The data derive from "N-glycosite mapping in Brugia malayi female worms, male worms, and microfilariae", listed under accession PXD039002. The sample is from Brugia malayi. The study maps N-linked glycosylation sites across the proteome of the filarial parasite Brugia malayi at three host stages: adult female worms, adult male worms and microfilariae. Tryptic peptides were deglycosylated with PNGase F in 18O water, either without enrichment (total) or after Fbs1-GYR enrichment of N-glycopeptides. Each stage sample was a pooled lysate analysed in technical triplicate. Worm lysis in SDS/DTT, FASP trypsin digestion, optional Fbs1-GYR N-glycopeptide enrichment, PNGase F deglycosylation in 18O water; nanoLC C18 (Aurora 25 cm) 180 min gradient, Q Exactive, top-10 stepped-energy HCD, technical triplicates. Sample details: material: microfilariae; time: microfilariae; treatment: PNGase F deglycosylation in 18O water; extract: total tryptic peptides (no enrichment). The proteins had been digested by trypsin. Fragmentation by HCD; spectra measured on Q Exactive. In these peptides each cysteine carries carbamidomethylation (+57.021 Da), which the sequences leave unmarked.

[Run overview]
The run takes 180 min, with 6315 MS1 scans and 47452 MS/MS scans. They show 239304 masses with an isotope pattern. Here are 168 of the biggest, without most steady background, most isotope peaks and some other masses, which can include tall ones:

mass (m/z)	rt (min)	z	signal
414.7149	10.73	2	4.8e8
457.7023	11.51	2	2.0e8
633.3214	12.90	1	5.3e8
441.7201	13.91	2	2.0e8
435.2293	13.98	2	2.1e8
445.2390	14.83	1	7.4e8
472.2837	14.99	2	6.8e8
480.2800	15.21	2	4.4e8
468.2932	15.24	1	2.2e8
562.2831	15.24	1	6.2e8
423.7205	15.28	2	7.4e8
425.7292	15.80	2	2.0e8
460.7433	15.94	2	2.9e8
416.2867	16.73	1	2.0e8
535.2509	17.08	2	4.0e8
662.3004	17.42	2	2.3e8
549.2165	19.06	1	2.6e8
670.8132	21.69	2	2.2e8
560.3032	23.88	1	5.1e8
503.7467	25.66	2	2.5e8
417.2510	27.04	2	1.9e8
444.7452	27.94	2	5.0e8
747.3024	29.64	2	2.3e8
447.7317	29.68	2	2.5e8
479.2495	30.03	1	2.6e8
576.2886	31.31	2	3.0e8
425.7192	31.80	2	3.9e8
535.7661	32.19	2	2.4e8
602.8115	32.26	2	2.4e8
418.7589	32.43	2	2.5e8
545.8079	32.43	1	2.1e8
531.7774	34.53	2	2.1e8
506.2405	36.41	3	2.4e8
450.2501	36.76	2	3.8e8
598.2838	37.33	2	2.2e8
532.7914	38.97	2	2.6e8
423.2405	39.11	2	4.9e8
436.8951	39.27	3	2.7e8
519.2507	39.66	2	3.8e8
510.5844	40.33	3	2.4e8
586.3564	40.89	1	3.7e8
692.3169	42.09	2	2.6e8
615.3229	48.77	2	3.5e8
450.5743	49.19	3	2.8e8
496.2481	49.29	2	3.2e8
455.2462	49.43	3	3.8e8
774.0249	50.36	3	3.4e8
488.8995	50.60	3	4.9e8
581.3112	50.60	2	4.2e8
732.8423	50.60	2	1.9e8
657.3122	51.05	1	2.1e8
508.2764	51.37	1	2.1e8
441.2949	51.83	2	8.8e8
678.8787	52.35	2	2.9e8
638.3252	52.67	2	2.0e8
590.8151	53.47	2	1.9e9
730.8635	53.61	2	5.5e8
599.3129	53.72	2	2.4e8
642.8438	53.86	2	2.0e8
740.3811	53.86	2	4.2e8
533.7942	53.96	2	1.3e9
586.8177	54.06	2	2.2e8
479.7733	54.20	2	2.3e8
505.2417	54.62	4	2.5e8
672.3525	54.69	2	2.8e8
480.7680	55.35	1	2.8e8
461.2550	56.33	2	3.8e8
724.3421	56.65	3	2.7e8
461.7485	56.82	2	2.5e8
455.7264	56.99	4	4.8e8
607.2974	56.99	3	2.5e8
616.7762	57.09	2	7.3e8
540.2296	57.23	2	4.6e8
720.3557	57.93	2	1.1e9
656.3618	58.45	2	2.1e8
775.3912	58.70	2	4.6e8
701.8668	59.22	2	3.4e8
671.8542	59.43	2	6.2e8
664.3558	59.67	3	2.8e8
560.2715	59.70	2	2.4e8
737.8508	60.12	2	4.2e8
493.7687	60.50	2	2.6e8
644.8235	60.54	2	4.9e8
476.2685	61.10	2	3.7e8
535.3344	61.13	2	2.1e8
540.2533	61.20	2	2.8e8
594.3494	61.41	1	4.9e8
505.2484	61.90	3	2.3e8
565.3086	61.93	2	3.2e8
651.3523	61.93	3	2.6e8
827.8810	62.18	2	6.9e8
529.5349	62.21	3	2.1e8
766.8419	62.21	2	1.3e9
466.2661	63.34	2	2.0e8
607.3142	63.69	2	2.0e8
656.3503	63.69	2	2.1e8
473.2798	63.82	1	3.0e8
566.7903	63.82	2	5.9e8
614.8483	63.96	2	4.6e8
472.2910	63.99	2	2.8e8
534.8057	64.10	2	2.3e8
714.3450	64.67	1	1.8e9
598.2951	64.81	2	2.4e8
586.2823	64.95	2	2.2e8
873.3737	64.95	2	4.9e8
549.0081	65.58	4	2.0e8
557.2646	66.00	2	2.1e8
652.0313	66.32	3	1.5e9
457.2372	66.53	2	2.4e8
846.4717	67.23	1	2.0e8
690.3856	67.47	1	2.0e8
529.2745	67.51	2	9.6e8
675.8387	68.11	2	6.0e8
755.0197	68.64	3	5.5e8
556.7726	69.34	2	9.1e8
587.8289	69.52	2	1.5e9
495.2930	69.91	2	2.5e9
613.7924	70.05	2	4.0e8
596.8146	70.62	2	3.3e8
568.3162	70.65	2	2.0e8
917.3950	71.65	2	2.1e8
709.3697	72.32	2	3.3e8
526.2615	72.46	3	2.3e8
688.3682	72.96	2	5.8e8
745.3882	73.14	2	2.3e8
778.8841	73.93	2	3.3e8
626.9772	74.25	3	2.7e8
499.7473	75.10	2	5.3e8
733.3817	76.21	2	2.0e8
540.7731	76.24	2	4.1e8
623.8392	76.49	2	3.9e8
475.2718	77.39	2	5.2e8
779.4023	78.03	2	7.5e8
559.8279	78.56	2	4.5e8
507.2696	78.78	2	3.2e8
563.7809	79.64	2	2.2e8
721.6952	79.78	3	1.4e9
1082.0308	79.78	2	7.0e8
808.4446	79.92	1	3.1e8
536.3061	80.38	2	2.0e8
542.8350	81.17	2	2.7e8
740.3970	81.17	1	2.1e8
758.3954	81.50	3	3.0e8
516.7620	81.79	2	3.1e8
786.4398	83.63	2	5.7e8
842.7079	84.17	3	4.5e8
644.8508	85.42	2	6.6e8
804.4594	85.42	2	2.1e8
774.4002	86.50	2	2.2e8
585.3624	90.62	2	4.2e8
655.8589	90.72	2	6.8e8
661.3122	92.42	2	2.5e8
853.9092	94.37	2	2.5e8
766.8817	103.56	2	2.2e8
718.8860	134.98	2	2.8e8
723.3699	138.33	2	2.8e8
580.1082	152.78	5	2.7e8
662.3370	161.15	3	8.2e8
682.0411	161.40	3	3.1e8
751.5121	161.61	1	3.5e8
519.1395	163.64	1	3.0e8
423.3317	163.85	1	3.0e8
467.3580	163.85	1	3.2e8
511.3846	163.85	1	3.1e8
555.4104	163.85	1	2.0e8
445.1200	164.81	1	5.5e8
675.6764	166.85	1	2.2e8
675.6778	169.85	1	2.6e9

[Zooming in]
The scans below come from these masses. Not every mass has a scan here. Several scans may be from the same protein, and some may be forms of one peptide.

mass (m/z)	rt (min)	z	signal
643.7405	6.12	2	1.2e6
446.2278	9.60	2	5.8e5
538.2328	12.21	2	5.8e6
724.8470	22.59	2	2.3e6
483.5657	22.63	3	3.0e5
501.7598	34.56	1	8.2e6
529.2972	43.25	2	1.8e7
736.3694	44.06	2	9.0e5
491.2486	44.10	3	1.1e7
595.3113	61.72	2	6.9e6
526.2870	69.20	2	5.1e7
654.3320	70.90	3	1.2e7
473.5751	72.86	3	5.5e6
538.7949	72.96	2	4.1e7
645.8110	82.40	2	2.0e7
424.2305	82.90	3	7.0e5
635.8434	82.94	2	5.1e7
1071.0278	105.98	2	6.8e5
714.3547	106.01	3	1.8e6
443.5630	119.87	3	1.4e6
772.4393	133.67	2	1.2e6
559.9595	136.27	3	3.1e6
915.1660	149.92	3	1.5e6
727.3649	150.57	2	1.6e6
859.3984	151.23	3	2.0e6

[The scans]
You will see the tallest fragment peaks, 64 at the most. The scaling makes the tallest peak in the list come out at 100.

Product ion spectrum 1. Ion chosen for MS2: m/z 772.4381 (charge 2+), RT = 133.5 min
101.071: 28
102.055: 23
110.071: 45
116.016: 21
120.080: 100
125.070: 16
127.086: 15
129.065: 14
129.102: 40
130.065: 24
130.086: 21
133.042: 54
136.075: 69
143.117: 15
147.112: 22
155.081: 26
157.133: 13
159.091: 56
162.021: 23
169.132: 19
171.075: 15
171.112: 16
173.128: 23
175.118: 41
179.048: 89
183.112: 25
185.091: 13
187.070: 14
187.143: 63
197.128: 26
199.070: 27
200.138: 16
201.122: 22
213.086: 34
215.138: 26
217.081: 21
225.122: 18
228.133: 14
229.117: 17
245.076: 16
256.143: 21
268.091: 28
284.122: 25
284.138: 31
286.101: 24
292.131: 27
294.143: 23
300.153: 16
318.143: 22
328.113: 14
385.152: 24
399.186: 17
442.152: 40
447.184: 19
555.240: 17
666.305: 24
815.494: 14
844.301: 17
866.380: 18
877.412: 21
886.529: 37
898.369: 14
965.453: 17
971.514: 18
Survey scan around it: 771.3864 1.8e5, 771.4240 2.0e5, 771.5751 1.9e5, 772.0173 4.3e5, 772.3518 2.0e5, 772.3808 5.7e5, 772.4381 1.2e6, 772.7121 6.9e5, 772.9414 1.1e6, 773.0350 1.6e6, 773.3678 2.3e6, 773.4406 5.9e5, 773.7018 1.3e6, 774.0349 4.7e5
Possible sequences: {"TLTDNIALITEALR": "90%"}
Source protein: BMA-LARP-1, isoform h (Bma-larp-1, A0A1P6C4H4)
Interpreted peaks: imm(E) (102.055), y1 (175.118), a2 (187.143), b2-H2O (197.128), b2 (215.138), y7 (815.494), y8 (886.529)

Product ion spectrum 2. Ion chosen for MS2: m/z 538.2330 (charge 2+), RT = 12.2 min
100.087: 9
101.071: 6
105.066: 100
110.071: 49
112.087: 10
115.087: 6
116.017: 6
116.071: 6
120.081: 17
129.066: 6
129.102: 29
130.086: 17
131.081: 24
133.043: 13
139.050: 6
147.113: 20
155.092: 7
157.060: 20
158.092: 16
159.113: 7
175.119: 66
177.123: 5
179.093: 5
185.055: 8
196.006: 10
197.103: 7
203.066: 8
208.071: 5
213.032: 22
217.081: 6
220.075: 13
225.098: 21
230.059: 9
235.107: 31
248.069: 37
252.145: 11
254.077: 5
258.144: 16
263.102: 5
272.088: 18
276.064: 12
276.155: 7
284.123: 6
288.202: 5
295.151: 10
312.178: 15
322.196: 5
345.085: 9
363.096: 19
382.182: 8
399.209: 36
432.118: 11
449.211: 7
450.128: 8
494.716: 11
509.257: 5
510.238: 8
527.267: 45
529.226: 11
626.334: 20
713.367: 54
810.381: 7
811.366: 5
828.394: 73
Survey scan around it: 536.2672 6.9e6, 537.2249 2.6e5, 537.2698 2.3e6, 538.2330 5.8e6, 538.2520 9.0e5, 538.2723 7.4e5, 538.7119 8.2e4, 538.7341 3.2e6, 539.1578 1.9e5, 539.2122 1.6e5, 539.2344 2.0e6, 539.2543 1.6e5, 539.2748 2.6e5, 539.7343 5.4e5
Possible sequences: {"SCDSVQSHR": "99%"}
Source protein: 1-Cys peroxiredoxin (Q9U5A0)
Interpreted peaks: imm(Q) (101.071), imm(H) (110.071), imm(R-NH3) (112.087), imm(C(cam)) (133.043), y1-NH3 (158.092), y1 (175.119), internal DS-H2O (185.055), internal SH-CO (197.103), internal DS (203.066), a2 (220.075), internal SH (225.098), b2-H2O (230.059), b2 (248.069), internal CD (276.064), y2-NH3 (295.151), y2 (312.178), b3-H2O (345.085), b3 (363.096), y3-NH3 (382.182), y3 (399.209), b4-H2O (432.118), b4 (450.128), y8 2+ (494.716), y4-H2O (509.257), y4-NH3 (510.238), y4 (527.267), parent-H2O 2+ (529.226), y5 (626.334), y6 (713.367), y7-H2O (810.381), y7-NH3 (811.366), y7 (828.394)

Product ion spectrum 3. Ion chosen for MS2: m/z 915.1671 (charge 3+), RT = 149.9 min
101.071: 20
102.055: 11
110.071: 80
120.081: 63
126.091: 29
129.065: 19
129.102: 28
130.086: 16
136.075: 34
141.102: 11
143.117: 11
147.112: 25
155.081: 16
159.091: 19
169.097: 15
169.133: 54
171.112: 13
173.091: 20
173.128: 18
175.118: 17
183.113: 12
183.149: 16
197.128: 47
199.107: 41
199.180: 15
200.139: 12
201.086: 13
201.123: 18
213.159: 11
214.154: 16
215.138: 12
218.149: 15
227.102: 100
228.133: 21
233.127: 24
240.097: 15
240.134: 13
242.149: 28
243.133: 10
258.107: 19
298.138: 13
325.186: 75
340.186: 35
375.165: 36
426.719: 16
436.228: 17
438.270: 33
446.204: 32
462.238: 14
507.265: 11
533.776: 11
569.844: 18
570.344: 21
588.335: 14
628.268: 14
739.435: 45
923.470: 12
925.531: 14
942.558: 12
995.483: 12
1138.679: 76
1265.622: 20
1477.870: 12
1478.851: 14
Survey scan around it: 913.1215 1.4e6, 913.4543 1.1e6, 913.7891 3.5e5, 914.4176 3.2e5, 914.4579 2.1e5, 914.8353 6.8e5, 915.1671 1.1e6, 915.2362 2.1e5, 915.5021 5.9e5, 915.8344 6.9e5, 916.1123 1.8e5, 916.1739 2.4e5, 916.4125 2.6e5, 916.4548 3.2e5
Possible sequences: {"EAPYNAIHVGAAAPEIPVQLIEQLAK with an M+1 precursor": "90%"}
Source protein: Protein-L-isoaspartate O-methyltransferase (bma-pcm-1.3, A0A0H5S6Z9)
Interpreted peaks: imm(Q) (101.071), a1 (102.055), imm(H) (110.071), y1-H2O (129.102), y1-NH3 (130.086), imm(Y) (136.075), y1 (147.112), a2 (173.091), y2-H2O (200.139), b2 (201.086), y2-NH3 (201.123), y2 (218.149), internal VGA (228.133), internal AAP (240.134), b3 (298.138), internal PVQ (325.186), internal PEI (340.186), internal PYN (375.165), internal NAIH (436.228), internal IPVQ (438.270), internal APYN (446.204), y10 2+ (569.844), y10 2+ 13C (570.344), y5 (588.335), b6-H2O (628.268), y13 2+ (739.435), y8-NH3 (925.531), y8 (942.558), b9 (995.483), y10 (1138.679), b13 (1265.622), y13 (1477.870)

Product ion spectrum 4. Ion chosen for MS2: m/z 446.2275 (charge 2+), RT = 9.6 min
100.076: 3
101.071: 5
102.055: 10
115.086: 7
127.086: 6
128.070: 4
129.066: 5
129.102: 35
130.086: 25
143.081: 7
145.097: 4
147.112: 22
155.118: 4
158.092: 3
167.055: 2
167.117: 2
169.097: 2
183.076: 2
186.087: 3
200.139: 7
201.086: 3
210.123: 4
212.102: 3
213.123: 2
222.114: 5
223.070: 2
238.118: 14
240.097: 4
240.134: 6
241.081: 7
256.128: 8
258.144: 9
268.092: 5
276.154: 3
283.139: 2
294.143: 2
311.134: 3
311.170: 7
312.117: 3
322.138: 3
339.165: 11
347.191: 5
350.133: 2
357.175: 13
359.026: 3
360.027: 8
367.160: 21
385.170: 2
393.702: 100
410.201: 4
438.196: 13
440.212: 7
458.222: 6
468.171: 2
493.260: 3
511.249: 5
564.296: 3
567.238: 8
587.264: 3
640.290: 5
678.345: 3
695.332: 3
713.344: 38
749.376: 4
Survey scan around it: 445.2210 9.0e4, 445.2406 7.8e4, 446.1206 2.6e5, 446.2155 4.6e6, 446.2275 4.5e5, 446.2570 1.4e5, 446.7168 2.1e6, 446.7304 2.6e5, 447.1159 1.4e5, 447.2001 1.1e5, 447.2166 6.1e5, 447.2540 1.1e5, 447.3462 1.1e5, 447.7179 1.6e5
Possible sequences: {"AAANAASSTK": "90%"}
Source protein: BMA-LARP-1, isoform h (Bma-larp-1, A0A1P6C4H4)
Interpreted peaks: a2 (115.086), y1-H2O (129.102), y1-NH3 (130.086), b2 (143.081), y1 (147.112), b4-NH3 (311.134), y5 (493.260), y6 (564.296), y7 (678.345), y8 (749.376)

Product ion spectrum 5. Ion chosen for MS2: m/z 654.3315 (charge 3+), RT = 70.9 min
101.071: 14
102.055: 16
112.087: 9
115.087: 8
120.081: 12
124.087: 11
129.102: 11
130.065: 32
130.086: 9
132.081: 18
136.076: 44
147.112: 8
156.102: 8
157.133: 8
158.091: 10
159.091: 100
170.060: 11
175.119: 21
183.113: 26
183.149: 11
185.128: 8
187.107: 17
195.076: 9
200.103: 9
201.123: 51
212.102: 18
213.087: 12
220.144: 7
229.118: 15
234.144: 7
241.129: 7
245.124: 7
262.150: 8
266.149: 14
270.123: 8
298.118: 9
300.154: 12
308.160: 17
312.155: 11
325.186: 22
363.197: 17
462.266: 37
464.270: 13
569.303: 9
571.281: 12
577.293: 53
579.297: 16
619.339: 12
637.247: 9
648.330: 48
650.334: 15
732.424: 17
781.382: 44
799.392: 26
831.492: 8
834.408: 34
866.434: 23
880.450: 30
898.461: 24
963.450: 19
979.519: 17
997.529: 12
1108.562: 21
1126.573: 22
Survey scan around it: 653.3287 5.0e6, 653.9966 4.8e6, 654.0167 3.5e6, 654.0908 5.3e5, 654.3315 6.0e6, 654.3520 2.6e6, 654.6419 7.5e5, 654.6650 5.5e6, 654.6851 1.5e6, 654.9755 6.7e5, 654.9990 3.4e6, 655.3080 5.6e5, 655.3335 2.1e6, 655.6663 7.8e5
Possible sequences: {"EVTTRPDVVEWADVTSR with an M+1 precursor": "99%"}
Source protein: Bm6165 (bma-sftb-2, A0A0J9XZD8)
Interpreted peaks: a1 (102.055), imm(R-NH3) (112.087), y1-NH3 (158.091), imm(W) (159.091), y1 (175.119), a2 (201.123), internal PD (213.087), b2 (229.118), y2-NH3 (245.124), y2 (262.150), b3-H2O (312.155), y3 (363.197), y4 (462.266), b5-H2O (569.303), y5 (577.293), y6 (648.330), b7-H2O (781.382), b7 (799.392), y7 (834.408), y15 2+ (866.434), b8-H2O (880.450), b8 (898.461), y8 (963.450), b9-H2O (979.519), b9 (997.529), b10-H2O (1108.562), b10 (1126.573)

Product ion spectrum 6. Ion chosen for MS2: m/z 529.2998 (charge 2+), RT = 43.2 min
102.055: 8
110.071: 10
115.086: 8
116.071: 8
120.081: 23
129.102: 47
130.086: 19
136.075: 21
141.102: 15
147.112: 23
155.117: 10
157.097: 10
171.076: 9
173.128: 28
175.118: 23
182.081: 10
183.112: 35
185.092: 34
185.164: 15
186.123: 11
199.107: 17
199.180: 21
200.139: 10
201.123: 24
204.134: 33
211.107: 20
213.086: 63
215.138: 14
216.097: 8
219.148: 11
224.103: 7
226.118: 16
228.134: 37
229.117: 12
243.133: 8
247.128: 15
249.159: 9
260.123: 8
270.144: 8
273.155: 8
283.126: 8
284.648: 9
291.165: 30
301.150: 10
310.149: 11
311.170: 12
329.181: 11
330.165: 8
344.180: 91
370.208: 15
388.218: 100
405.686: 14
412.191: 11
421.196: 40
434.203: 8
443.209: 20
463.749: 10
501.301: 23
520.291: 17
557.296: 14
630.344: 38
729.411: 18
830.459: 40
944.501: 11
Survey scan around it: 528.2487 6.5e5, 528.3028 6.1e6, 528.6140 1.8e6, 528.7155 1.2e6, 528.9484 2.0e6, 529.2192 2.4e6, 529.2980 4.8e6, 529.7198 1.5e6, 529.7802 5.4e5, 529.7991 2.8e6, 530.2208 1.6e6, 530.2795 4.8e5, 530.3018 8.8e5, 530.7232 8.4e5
Possible sequences: {"INTVELPSGK": "99%"}
Source protein: 1-Cys peroxiredoxin (Q9U5A0)
Interpreted peaks: imm(E) (102.055), y1-H2O (129.102), y1-NH3 (130.086), y1 (147.112), y2-H2O (186.123), a2 (200.139), y2 (204.134), b2-NH3 (211.107), b2 (228.134), y3-H2O (273.155), y3 (291.165), b3-H2O (311.170), b3 (329.181), internal TVE (330.165), y4-H2O (370.208), y4 (388.218), y9-H2O 2+ (463.749), y5 (501.301), parent-H2O 2+ (520.291), b5 (557.296), y6 (630.344), y7 (729.411), y8 (830.459), y9 (944.501)

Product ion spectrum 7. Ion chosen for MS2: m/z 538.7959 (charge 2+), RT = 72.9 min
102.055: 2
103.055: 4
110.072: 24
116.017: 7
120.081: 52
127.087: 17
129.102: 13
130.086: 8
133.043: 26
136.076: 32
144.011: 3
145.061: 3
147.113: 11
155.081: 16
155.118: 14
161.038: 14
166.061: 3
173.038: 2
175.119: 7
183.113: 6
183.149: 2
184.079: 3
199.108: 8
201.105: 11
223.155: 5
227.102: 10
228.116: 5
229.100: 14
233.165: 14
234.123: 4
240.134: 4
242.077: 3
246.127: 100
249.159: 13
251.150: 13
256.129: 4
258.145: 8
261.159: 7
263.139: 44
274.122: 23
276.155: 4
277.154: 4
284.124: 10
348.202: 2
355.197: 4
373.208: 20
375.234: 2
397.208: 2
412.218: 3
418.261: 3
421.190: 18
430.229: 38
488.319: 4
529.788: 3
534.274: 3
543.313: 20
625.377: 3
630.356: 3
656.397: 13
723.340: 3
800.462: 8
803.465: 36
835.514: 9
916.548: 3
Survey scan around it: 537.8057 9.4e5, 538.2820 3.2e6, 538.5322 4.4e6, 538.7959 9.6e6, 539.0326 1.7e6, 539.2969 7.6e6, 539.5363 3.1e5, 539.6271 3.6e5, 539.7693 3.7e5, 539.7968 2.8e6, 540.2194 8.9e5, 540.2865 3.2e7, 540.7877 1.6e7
Possible sequences: {"CLFIIGPEK": "99%"}
Source protein: 1-Cys peroxiredoxin (Q9U5A0)
Interpreted peaks: imm(E) (102.055), imm(F) (120.081), internal GP-CO (127.087), y1-H2O (129.102), y1-NH3 (130.086), a1 (133.043), y1 (147.113), internal GP (155.081), internal PE-CO (199.108), internal PE (227.102), internal LF-CO (233.165), a2 (246.127), y2-H2O (258.145), internal LF (261.159), b2 (274.122), y2 (276.155), internal GPE (284.124), y3-H2O (355.197), y3 (373.208), internal IGPE (397.208), y4-H2O (412.218), b3 (421.190), y4 (430.229), parent-H2O 2+ (529.788), b4 (534.274), y5 (543.313), y6 (656.397), y7 (803.465), y8 (916.548)

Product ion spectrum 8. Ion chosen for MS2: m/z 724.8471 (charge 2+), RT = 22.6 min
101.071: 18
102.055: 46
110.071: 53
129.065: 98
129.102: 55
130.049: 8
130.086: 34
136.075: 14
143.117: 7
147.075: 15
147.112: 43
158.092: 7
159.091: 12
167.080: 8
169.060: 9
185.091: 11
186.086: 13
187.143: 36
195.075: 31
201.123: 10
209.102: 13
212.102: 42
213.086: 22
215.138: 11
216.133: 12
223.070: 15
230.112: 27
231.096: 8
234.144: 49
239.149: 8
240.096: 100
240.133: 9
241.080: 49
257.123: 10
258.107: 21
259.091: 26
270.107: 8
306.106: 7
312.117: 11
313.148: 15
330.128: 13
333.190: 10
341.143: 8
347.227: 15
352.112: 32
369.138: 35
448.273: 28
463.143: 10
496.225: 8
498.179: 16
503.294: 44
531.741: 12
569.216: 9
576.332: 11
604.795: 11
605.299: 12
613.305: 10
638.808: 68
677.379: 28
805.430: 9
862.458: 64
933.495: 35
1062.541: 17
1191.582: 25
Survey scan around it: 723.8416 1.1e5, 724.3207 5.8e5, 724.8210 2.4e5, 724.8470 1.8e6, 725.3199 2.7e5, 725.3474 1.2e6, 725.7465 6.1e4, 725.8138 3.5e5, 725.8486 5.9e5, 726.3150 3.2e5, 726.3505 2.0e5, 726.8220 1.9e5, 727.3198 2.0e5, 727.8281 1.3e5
Possible sequences: {"EQEEAGQTQTLSK": "99%"}
Source protein: Bm6165 (bma-sftb-2, A0A0J9XZD8)
Interpreted peaks: imm(Q) (101.071), a1 (102.055), internal AG (129.065), y1-H2O (129.102), y1-NH3 (130.086), y1 (147.112), internal GQ-CO (158.092), internal GQ (186.086), internal TL-CO (187.143), internal LS (201.123), internal TL (215.138), y2-H2O (216.133), a2 (230.112), internal EE-CO (231.096), y2 (234.144), b2-H2O (240.096), b2-NH3 (241.080), internal AGQ (257.123), b2 (258.107), internal EE (259.091), internal EEA-H2O (312.117), internal EEA (330.128), y3 (347.227), b3-H2O (369.138), y4 (448.273), b4-H2O (498.179), b5-H2O (569.216), y5 (576.332), y6 (677.379), y7 (805.430), y8 (862.458), y9 (933.495), y10 (1062.541), y11 (1191.582)

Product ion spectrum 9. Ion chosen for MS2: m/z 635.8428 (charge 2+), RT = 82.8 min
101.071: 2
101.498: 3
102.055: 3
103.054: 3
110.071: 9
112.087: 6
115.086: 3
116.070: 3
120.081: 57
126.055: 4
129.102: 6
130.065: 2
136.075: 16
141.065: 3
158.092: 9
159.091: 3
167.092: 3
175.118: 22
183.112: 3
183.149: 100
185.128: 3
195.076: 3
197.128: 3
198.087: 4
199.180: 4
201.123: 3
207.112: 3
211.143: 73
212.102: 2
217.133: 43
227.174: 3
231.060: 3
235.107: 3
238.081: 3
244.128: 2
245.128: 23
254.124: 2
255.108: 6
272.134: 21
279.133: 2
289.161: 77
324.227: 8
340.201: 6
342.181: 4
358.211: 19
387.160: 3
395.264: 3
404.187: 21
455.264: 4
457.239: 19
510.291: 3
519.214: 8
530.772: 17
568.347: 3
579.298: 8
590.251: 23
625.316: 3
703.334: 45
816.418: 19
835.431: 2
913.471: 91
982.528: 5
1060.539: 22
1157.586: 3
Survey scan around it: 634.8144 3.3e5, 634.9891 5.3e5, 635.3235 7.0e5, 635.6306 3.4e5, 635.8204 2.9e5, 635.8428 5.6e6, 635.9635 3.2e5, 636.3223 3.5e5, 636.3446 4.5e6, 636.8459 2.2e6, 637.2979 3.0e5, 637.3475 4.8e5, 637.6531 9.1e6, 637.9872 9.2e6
Possible sequences: {"LPFPIIADDNR": "99%"}
Source protein: 1-Cys peroxiredoxin (Q9U5A0)
Interpreted peaks: imm(R-NH3) (112.087), imm(F) (120.081), y1-NH3 (158.092), y1 (175.118), a2 (183.149), internal IA (185.128), internal II-CO (199.180), b2 (211.143), internal PF-CO (217.133), internal II (227.174), internal DD (231.060), internal PF (245.128), y2-NH3 (272.134), y2 (289.161), internal PII (324.227), b3-H2O (340.201), internal PFP (342.181), b3 (358.211), y3-NH3 (387.160), internal PIIA (395.264), y3 (404.187), b4 (455.264), y8 2+ (457.239), internal PIIAD (510.291), y4 (519.214), y9 2+ (530.772), b5 (568.347), y10 2+ (579.298), y5 (590.251), internal PIIADD (625.316), y6 (703.334), y7 (816.418), y8 (913.471), b9 (982.528), y9 (1060.539), y10 (1157.586)

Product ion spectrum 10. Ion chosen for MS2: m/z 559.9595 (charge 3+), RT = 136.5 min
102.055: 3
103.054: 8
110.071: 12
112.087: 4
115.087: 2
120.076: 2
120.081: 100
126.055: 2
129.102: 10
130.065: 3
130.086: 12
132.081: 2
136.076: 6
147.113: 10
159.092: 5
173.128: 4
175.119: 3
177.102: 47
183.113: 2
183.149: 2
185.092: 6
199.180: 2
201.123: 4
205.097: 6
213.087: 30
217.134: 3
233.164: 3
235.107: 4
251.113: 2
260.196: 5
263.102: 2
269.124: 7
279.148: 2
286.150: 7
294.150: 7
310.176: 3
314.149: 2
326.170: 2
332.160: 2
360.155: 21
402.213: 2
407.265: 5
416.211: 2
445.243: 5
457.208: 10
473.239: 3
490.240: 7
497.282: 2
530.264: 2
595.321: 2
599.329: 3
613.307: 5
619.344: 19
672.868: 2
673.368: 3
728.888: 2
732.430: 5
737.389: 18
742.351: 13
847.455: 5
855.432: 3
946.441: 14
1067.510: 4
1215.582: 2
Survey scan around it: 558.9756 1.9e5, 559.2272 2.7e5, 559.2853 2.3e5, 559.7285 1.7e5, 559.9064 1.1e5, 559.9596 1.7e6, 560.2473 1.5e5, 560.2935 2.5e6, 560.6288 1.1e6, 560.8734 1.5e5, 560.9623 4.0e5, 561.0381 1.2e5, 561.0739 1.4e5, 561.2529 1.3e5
Possible sequences: {"GFERPPFDLPDFIK": "99%"}
Source protein: Bm6165 (bma-sftb-2, A0A0J9XZD8)
Interpreted peaks: imm(E) (102.055), imm(R-NH3) (112.087), imm(F) (120.081), y1-H2O (129.102), y1-NH3 (130.086), y1 (147.113), a2 (177.102), internal PD-CO (185.092), b2 (205.097), internal PD (213.087), internal FD-CO (235.107), y2 (260.196), internal FD (263.102), internal ER (286.150), b5 2+ (294.150), y5 2+ (310.176), internal DLP (326.170), internal PFD (360.155), y3 (407.265), b7 2+ (416.211), internal PPFD (457.208), internal PFDL (473.239), b4 (490.240), b9 2+ (530.264), y5 (619.344), y11 2+ (672.868), y11 2+ 13C (673.368), y6 (732.430), y12 2+ (737.389), y7 (847.455), b8 (946.441)

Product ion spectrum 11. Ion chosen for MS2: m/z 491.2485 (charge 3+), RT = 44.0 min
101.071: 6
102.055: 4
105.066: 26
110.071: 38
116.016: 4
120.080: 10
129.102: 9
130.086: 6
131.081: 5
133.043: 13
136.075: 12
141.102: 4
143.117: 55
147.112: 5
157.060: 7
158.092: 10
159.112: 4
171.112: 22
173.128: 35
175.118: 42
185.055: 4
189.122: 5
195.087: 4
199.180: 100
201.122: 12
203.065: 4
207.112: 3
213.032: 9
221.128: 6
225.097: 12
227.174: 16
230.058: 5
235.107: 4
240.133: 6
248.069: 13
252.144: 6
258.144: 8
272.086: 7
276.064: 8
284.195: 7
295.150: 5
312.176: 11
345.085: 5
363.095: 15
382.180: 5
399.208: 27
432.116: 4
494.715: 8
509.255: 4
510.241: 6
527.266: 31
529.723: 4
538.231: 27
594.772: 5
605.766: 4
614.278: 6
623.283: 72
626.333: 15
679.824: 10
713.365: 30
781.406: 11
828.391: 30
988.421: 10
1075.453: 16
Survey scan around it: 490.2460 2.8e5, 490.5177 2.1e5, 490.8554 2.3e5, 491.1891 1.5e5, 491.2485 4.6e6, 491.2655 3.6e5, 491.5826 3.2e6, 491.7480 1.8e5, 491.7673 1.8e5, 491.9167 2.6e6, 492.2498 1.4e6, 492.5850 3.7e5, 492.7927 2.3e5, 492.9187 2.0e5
Against scan 2, this peptide measures about 396.27 Da heavier. The peaks in common include scan 2's y1, y2, y3, y4, y5, y6, y7 and y8 2+.
Possible sequences: {"LIGLSCDSVQSHR": "99%"}
Source protein: 1-Cys peroxiredoxin (Q9U5A0)
Interpreted peaks: imm(Q) (101.071), imm(H) (110.071), imm(C(cam)) (133.043), internal IG-CO (143.117), y1-NH3 (158.092), internal IG (171.112), internal LS-CO (173.128), y1 (175.118), internal DS-H2O (185.055), a2 (199.180), internal LS (201.122), internal DS (203.065), internal SH (225.097), b2 (227.174), internal SC-H2O (230.058), internal GLS-H2O (240.133), internal SC (248.069), internal GLS (258.144), internal CD (276.064), b3 (284.195), y2-NH3 (295.150), y2 (312.176), internal SCD-H2O (345.085), internal SCD (363.095), y3-NH3 (382.180), y3 (399.208), y8 2+ (494.715), y4-H2O (509.255), y4-NH3 (510.241), y4 (527.266), y9-NH3 2+ (529.723), y9 2+ (538.231), y10 2+ (594.772), y11-H2O 2+ (614.278), y11 2+ (623.283), y5 (626.333), y12 2+ (679.824), y6 (713.365), y7 (828.391), y8 (988.421), y9 (1075.453)

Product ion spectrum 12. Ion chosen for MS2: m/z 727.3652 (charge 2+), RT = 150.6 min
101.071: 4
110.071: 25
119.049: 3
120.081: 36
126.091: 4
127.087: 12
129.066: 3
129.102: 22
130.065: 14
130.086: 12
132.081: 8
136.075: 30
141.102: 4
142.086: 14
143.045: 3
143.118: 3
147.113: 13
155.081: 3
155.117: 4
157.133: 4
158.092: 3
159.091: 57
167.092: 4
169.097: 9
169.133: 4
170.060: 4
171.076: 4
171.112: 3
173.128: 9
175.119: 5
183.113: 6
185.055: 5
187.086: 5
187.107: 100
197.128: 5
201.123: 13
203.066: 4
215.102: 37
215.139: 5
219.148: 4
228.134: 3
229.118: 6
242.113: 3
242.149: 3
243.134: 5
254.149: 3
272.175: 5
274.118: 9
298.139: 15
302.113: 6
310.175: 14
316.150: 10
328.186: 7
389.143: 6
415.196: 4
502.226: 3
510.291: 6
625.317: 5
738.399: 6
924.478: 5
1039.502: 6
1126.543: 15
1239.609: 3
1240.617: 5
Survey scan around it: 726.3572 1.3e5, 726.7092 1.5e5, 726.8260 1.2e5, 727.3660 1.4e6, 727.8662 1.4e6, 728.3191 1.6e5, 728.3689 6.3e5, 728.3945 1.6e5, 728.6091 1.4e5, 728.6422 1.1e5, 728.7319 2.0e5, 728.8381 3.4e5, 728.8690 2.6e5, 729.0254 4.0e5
Possible sequences: {"DVLSDWLDSLYK": "99%"}
Source protein: Cysteine--tRNA ligase, cytoplasmic (Bm6337, A0A1I9G7K9)
Interpreted peaks: y1-H2O (129.102), y1-NH3 (130.086), imm(Y) (136.075), y1 (147.113), imm(W) (159.091), internal LS-CO (173.128), internal LS-H2O (183.113), internal SD-H2O (185.055), a2 (187.107), internal LS (201.123), internal SD (203.066), b2 (215.102), internal LD (229.118), internal DW-CO (274.118), internal LSD-H2O (298.139), internal DW (302.113), y2 (310.175), internal LSD (316.150), b3 (328.186), internal SDW (389.143), internal DWL (415.196), internal LSDW (502.226), y4 (510.291), y5 (625.317), y6 (738.399), y7 (924.478), y8 (1039.502), y9 (1126.543), y10 (1239.609)

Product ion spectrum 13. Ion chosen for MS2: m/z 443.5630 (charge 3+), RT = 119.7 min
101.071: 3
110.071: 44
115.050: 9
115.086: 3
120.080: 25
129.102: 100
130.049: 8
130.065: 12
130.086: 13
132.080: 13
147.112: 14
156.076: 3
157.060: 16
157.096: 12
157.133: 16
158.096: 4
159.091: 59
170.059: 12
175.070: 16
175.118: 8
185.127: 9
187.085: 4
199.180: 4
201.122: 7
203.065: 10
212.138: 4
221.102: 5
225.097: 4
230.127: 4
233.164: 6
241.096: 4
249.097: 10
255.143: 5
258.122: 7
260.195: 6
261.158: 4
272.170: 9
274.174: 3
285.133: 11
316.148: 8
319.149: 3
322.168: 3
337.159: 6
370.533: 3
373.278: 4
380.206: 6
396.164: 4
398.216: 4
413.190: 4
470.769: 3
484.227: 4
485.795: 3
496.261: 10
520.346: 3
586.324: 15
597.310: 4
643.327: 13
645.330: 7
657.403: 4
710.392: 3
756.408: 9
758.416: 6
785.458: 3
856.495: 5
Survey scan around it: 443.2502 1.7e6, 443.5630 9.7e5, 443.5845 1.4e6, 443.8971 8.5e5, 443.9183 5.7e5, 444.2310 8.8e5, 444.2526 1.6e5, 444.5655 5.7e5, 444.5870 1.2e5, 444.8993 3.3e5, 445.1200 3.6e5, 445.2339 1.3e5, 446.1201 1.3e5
Possible sequences: {"DSWAILFSHPR": "99%"}
Source protein: 1-Cys peroxiredoxin (Q9U5A0)
Interpreted peaks: imm(H) (110.071), imm(F) (120.080), imm(W) (159.091), a2 (175.070), y1 (175.118), b2 (203.065), y2-NH3 (255.143), y2 (272.170), y5 2+ (322.168), y8 2+ (470.769), y4 (496.261), y5 (643.327), y6 (756.408)
Likely also present: GVSDLAQHFLLK/3 at m/z 443.25, with y1 (147.112), b2 (157.096), y2 (260.195), y3 (373.278), y4 (520.346), y5 (657.403), y6 (785.458), y7 (856.495)

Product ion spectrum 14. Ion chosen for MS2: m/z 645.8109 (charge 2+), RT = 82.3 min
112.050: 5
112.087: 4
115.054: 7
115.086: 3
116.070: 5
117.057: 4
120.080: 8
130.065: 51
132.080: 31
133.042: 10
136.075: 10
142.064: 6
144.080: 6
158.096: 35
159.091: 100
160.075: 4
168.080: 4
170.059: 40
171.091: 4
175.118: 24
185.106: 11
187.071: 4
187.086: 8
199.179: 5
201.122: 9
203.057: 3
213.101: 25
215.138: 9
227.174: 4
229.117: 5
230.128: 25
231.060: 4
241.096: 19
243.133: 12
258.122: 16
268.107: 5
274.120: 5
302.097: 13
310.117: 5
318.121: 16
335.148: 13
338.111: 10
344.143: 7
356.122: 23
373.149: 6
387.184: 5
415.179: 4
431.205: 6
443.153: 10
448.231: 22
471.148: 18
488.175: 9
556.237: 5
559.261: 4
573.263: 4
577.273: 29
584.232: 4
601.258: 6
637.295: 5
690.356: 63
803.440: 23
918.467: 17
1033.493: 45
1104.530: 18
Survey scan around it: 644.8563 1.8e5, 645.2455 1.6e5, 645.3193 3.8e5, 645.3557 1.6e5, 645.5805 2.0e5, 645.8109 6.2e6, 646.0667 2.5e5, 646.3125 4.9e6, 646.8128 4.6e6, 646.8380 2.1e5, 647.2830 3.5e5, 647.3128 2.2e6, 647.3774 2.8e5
Possible sequences: {"WADDIIELCR": "99%"}
Source protein: 1-Cys peroxiredoxin (Q9U5A0)
Interpreted peaks: imm(R-NH3) (112.087), imm(C(cam)) (133.042), imm(W) (159.091), y1 (175.118), internal AD (187.071), internal II-CO (199.179), internal DI-CO (201.122), internal IE-CO (215.138), internal II (227.174), internal DI (229.117), a2 (230.128), internal DD (231.060), internal IE (243.133), b2 (258.122), internal LC (274.120), internal ADD (302.097), y2-NH3 (318.121), y2 (335.148), internal DDI (344.143), b3 (373.149), internal ADDI (415.179), y3-NH3 (431.205), y3 (448.231), b4 (488.175), y4-H2O (559.261), a5 (573.263), y4 (577.273), b5 (601.258), parent-NH3 2+ (637.295), y5 (690.356), y6 (803.440), y7 (918.467), y8 (1033.493), y9 (1104.530)

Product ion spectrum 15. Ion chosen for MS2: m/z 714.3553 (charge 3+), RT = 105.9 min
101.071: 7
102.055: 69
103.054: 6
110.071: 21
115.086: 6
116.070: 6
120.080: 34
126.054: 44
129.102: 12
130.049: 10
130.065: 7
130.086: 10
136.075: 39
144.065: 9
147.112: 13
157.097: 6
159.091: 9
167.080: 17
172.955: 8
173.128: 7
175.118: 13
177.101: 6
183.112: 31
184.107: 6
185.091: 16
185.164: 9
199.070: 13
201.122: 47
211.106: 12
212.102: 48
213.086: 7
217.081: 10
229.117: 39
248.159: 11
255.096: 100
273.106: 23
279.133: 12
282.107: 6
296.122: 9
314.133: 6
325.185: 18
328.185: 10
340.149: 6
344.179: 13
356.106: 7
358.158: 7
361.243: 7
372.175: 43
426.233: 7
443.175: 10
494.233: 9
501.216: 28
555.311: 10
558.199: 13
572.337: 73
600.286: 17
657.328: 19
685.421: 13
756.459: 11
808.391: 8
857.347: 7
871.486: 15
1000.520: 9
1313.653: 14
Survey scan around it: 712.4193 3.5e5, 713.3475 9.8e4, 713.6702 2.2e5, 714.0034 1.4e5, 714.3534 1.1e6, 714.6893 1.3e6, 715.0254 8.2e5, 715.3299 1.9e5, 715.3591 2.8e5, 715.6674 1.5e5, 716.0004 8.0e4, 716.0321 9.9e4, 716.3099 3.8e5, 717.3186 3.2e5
Possible sequences: {"(+42.01)-TEVEVIDPSEEDALPNLTK": "99%"}
Source protein: Bm6165 (bma-sftb-2, A0A0J9XZD8)
Interpreted peaks: imm(E) (102.055), a1 (116.070), y1-H2O (129.102), y1-NH3 (130.086), b1 (144.065), y1 (147.112), y2 (248.159), b2-H2O (255.096), b2 (273.106), internal PSE-H2O (296.122), internal PSE (314.133), internal LPN (325.185), internal VEV (328.185), internal EVE-H2O (340.149), a3 (344.179), internal EVE (358.158), y3 (361.243), b3 (372.175), internal PNLT (426.233), internal PSEE (443.175), b4 (501.216), y5-NH3 (555.311), internal PSEED (558.199), y5 (572.337), b5 (600.286), y12 2+ (657.328), y6 (685.421), y7 (756.459), y8 (871.486), y9 (1000.520), y12 (1313.653)

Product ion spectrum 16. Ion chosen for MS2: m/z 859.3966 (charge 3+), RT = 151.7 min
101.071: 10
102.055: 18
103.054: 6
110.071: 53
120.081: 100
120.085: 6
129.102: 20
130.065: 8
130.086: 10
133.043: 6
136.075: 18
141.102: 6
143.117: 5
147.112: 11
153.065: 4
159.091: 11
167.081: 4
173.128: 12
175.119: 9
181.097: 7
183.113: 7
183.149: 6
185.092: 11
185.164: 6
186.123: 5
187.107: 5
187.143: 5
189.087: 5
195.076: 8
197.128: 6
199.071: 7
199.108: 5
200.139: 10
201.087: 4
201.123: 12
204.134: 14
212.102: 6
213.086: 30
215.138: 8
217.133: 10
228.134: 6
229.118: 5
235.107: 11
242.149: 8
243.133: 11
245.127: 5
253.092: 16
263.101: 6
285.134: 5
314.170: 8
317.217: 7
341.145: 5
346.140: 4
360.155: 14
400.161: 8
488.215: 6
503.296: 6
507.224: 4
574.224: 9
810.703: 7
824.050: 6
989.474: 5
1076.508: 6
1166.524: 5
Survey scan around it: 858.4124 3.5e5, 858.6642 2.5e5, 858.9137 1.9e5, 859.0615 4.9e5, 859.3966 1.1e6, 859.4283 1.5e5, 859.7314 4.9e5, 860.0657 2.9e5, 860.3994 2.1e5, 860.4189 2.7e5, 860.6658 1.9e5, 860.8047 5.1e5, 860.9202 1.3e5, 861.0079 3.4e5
Possible sequences: {"FPDFQAETSESFISSFHDWIGK with an M+1 precursor": "85%"}
Source protein: 1-Cys peroxiredoxin (Q9U5A0)
Interpreted peaks: imm(Q) (101.071), imm(E) (102.055), imm(H) (110.071), imm(F) (120.081), y1-H2O (129.102), y1-NH3 (130.086), y1 (147.112), imm(W) (159.091), y2-H2O (186.123), y2-NH3 (187.107), y2 (204.134), a2 (217.133), b2 (245.127), y3 (317.217), b3 (360.155), internal FHD (400.161), internal PDFQ (488.215), y4 (503.296), b4 (507.224), y8 (989.474), y9 (1076.508)

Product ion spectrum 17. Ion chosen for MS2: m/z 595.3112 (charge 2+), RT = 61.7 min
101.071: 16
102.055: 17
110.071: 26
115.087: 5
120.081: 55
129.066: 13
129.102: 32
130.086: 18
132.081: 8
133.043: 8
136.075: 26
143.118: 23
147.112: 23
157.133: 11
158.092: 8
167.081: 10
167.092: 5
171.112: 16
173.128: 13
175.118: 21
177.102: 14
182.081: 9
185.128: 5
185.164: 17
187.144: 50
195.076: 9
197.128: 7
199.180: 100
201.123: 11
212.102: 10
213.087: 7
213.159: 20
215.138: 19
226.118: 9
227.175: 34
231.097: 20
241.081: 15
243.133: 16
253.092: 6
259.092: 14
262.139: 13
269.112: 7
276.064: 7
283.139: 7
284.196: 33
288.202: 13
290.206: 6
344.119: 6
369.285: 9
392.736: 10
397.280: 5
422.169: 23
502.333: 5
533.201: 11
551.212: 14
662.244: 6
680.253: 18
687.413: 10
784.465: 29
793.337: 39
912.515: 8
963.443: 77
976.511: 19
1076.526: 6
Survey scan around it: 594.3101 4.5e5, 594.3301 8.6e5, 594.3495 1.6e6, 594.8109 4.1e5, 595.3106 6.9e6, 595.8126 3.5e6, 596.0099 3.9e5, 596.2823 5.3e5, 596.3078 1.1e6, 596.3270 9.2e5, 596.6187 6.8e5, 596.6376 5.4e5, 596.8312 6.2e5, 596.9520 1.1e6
Possible sequences: {"IIGILEECDK": "99%"}
Source protein: Cysteine--tRNA ligase, cytoplasmic (Bm6337, A0A1I9G7K9)
Interpreted peaks: imm(E) (102.055), y1-H2O (129.102), y1-NH3 (130.086), imm(C(cam)) (133.043), y1 (147.112), a2 (199.180), b2 (227.175), y2 (262.139), b3 (284.196), a4 (369.285), b4 (397.280), y3 (422.169), y4-H2O (533.201), y4 (551.212), y5-H2O (662.244), y5 (680.253), y6 (793.337), y8 (963.443), y9 (1076.526)

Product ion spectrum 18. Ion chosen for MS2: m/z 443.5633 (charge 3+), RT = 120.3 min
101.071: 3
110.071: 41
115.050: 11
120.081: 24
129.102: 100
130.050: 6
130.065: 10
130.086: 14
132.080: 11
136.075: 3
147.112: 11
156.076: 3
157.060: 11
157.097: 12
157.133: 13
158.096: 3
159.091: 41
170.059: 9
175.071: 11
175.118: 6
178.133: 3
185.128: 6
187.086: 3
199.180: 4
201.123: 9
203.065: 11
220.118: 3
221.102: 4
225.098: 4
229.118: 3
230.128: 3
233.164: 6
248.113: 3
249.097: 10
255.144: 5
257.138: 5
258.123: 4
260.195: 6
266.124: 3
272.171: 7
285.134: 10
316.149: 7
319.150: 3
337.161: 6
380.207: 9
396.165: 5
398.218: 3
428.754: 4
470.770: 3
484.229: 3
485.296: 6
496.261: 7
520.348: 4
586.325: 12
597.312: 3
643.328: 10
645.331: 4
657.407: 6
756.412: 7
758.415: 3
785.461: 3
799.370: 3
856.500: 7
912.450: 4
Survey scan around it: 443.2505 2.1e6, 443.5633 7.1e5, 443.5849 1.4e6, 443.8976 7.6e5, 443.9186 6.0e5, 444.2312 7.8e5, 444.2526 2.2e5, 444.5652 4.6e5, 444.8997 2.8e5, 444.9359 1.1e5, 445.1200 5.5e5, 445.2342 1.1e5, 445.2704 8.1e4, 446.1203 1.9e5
Same precursor as scan 13. The peaks in common include scan 13's b2, y1, y2, y4, y5, y6 and y8 2+.
Possible sequences: {"DSWAILFSHPR": "99%"}
Source protein: 1-Cys peroxiredoxin (Q9U5A0)
Interpreted peaks: imm(H) (110.071), imm(F) (120.081), imm(W) (159.091), a2 (175.071), y1 (175.118), b2 (203.065), y2-NH3 (255.144), y2 (272.171), y8 2+ (470.770), y4 (496.261), y5 (643.328), y6 (756.412)
Likely also present: GVSDLAQHFLLK/3 at m/z 443.25, with y1 (147.112), b2 (157.097), y2 (260.195), y4 (520.348), y5 (657.407), y6 (785.461), y7 (856.500)

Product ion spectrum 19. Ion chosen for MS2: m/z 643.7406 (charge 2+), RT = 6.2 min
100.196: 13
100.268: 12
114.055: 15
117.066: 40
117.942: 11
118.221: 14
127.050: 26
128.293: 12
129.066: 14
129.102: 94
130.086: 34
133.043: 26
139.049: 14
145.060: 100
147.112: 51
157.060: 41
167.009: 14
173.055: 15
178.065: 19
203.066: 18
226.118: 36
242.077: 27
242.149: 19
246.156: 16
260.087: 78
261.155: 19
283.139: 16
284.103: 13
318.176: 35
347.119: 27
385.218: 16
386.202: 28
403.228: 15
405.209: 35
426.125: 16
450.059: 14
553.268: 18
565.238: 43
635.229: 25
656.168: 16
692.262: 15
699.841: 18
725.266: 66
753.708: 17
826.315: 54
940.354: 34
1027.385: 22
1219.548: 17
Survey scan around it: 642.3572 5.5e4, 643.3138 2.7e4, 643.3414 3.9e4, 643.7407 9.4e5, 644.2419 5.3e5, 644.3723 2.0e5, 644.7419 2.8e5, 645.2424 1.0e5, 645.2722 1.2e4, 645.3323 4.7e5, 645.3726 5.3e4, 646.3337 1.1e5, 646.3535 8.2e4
Possible sequences: {"SGDSNTCCSGNK": "99%"}
Source protein: 1-Cys peroxiredoxin (Q9U5A0)
Interpreted peaks: a2 (117.066), b2-H2O (127.050), y1-H2O (129.102), y1-NH3 (130.086), imm(C(cam)) (133.043), b2 (145.060), y1 (147.112), internal GD (173.055), internal DS (203.066), b3-H2O (242.077), b3 (260.087), y2 (261.155), y3 (318.176), b4 (347.119), y4 (405.209), y5 (565.238), parent-NH3 2+ (635.229), y6 (725.266), y7 (826.315), y8 (940.354), y9 (1027.385)

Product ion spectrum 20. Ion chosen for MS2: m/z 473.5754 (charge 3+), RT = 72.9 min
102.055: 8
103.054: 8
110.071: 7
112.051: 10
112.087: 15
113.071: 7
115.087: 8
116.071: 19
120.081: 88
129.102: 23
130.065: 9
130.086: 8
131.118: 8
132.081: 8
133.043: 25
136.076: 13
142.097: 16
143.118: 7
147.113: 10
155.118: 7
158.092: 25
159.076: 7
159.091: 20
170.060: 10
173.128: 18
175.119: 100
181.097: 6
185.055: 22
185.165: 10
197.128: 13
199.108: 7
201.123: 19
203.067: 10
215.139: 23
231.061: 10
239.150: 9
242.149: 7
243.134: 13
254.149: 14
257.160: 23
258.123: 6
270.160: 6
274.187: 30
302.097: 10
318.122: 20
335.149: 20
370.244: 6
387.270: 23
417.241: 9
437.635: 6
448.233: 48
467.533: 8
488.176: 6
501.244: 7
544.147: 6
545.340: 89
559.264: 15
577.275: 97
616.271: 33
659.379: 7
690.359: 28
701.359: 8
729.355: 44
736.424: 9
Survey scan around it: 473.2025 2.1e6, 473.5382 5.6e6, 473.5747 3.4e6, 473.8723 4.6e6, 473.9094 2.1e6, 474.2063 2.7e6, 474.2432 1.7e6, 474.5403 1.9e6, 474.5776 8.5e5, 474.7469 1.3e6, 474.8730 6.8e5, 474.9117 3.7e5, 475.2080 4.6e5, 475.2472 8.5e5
Against scan 14, the neutral mass is about 128.10 Da heavier. Recurring here: that scan's y1, y2, y3, y4 and y5. Moved by the same mass: scan 14's b3 to 501.244 (b4 here), b4 to 616.271 (b5 here), b5 to 729.355 (b6 here).
Possible sequences: {"KWADDIIELCR": "99%"}
Source protein: 1-Cys peroxiredoxin (Q9U5A0)
Interpreted peaks: imm(E) (102.055), imm(R-NH3) (112.087), imm(C(cam)) (133.043), b2 2+ (158.092), imm(W) (159.091), y1 (175.119), internal ADD (302.097), y2-NH3 (318.122), y2 (335.149), y3 (448.233), internal WADD (488.176), b4 (501.244), y4-H2O (559.264), y4 (577.275), b5 (616.271), y5 (690.359), a6 (701.359), b6 (729.355)

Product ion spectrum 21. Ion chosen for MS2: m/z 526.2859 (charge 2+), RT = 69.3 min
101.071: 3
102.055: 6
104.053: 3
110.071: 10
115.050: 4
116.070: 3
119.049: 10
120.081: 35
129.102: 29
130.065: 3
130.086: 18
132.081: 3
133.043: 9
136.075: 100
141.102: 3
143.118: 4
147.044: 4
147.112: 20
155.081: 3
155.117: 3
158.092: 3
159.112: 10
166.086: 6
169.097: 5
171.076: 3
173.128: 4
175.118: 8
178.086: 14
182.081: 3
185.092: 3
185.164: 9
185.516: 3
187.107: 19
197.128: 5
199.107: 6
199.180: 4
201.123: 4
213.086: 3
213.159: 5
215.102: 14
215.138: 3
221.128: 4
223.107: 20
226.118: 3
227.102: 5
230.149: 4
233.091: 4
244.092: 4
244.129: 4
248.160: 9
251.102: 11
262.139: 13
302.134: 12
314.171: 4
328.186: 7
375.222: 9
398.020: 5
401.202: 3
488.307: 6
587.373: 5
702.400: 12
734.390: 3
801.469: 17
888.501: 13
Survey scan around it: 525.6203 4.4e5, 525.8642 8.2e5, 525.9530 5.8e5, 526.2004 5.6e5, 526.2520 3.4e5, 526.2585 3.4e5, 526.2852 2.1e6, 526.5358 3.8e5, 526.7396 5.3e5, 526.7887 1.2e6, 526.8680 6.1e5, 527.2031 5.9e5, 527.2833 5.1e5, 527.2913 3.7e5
Possible sequences: {"YSVDVLLDK": "99%"}
Source protein: 60S ribosomal protein L27 (Bma-rpl-27, A0A0J9Y3Y9)
Interpreted peaks: y1-H2O (129.102), y1-NH3 (130.086), imm(Y) (136.075), y1 (147.112), internal SV-CO (159.112), internal SV-H2O (169.097), internal VL-CO (185.164), internal SV (187.107), internal VL (213.159), internal VD (215.102), a2 (223.107), b2-H2O (233.091), y2-H2O (244.129), b2 (251.102), y2 (262.139), internal SVD (302.134), internal VDV (314.171), internal DVL (328.186), y3 (375.222), internal SVDV (401.202), y4 (488.307), y5 (587.373), y6 (702.400), y7 (801.469), y8 (888.501)

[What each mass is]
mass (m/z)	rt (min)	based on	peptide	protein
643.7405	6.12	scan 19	SGDSNTCCSGNK	1-Cys peroxiredoxin (Q9U5A0)
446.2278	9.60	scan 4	AAANAASSTK	Bma-larp-1
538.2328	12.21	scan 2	SCDSVQSHR	1-Cys peroxiredoxin (Q9U5A0)
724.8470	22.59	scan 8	EQEEAGQTQTLSK	bma-sftb-2
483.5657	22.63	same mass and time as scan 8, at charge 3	EQEEAGQTQTLSK	bma-sftb-2
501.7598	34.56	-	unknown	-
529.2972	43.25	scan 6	INTVELPSGK	1-Cys peroxiredoxin (Q9U5A0)
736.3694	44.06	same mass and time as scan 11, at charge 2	LIGLSCDSVQSHR	1-Cys peroxiredoxin (Q9U5A0)
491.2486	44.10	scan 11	LIGLSCDSVQSHR	1-Cys peroxiredoxin (Q9U5A0)
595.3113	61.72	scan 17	IIGILEECDK	Cysteine--tRNA ligase, cytoplasmic (A0A1I9G7K9)
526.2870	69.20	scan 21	YSVDVLLDK	Bma-rpl-27
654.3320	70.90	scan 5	EVTTRPDVVEWADVTSR with an M+1 precursor	bma-sftb-2
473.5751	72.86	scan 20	KWADDIIELCR	1-Cys peroxiredoxin (Q9U5A0)
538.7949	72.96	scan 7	CLFIIGPEK	1-Cys peroxiredoxin (Q9U5A0)
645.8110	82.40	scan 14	WADDIIELCR	1-Cys peroxiredoxin (Q9U5A0)
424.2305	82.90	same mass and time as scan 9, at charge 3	LPFPIIADDNR	1-Cys peroxiredoxin (Q9U5A0)
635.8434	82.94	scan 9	LPFPIIADDNR	1-Cys peroxiredoxin (Q9U5A0)
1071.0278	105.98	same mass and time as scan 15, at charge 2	(+42.01)-TEVEVIDPSEEDALPNLTK	bma-sftb-2
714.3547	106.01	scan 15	(+42.01)-TEVEVIDPSEEDALPNLTK	bma-sftb-2
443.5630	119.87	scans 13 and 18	DSWAILFSHPR	1-Cys peroxiredoxin (Q9U5A0)
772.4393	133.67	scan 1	TLTDNIALITEALR	Bma-larp-1
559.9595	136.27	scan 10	GFERPPFDLPDFIK	bma-sftb-2
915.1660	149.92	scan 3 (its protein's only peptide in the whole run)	EAPYNAIHVGAAAPEIPVQLIEQLAK with an M+1 precursor	bma-pcm-1.3 (rests on one peptide)
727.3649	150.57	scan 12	DVLSDWLDSLYK	Cysteine--tRNA ligase, cytoplasmic (A0A1I9G7K9)
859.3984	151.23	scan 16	FPDFQAETSESFISSFHDWIGK with an M+1 precursor	1-Cys peroxiredoxin (Q9U5A0)

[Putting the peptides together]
- Scans 1 and 4: 2 peptides of BMA-LARP-1, isoform h (Bma-larp-1, A0A1P6C4H4). These scans cover residues 916-929 and 1293-1302 of its 1557 residues.
- Scans 2, 6, 7, 9, 11, 13, 14, 16, 18, 19 and 20: 10 peptides of 1-Cys peroxiredoxin (Q9U5A0). These scans cover residues 11-43, 70-93, 96-118, 143-151 and 216-225 of its 235 residues.
- Scans 5, 8, 10 and 15: 4 peptides of Bm6165 (bma-sftb-2, A0A0J9XZD8). These scans cover residues 2-20, 147-159, 175-191 and 224-237 of its 612 residues.
- Scans 12 and 17: 2 peptides of Cysteine--tRNA ligase, cytoplasmic (Bm6337, A0A1I9G7K9). These scans cover residues 200-211 and 627-636 of its 961 residues.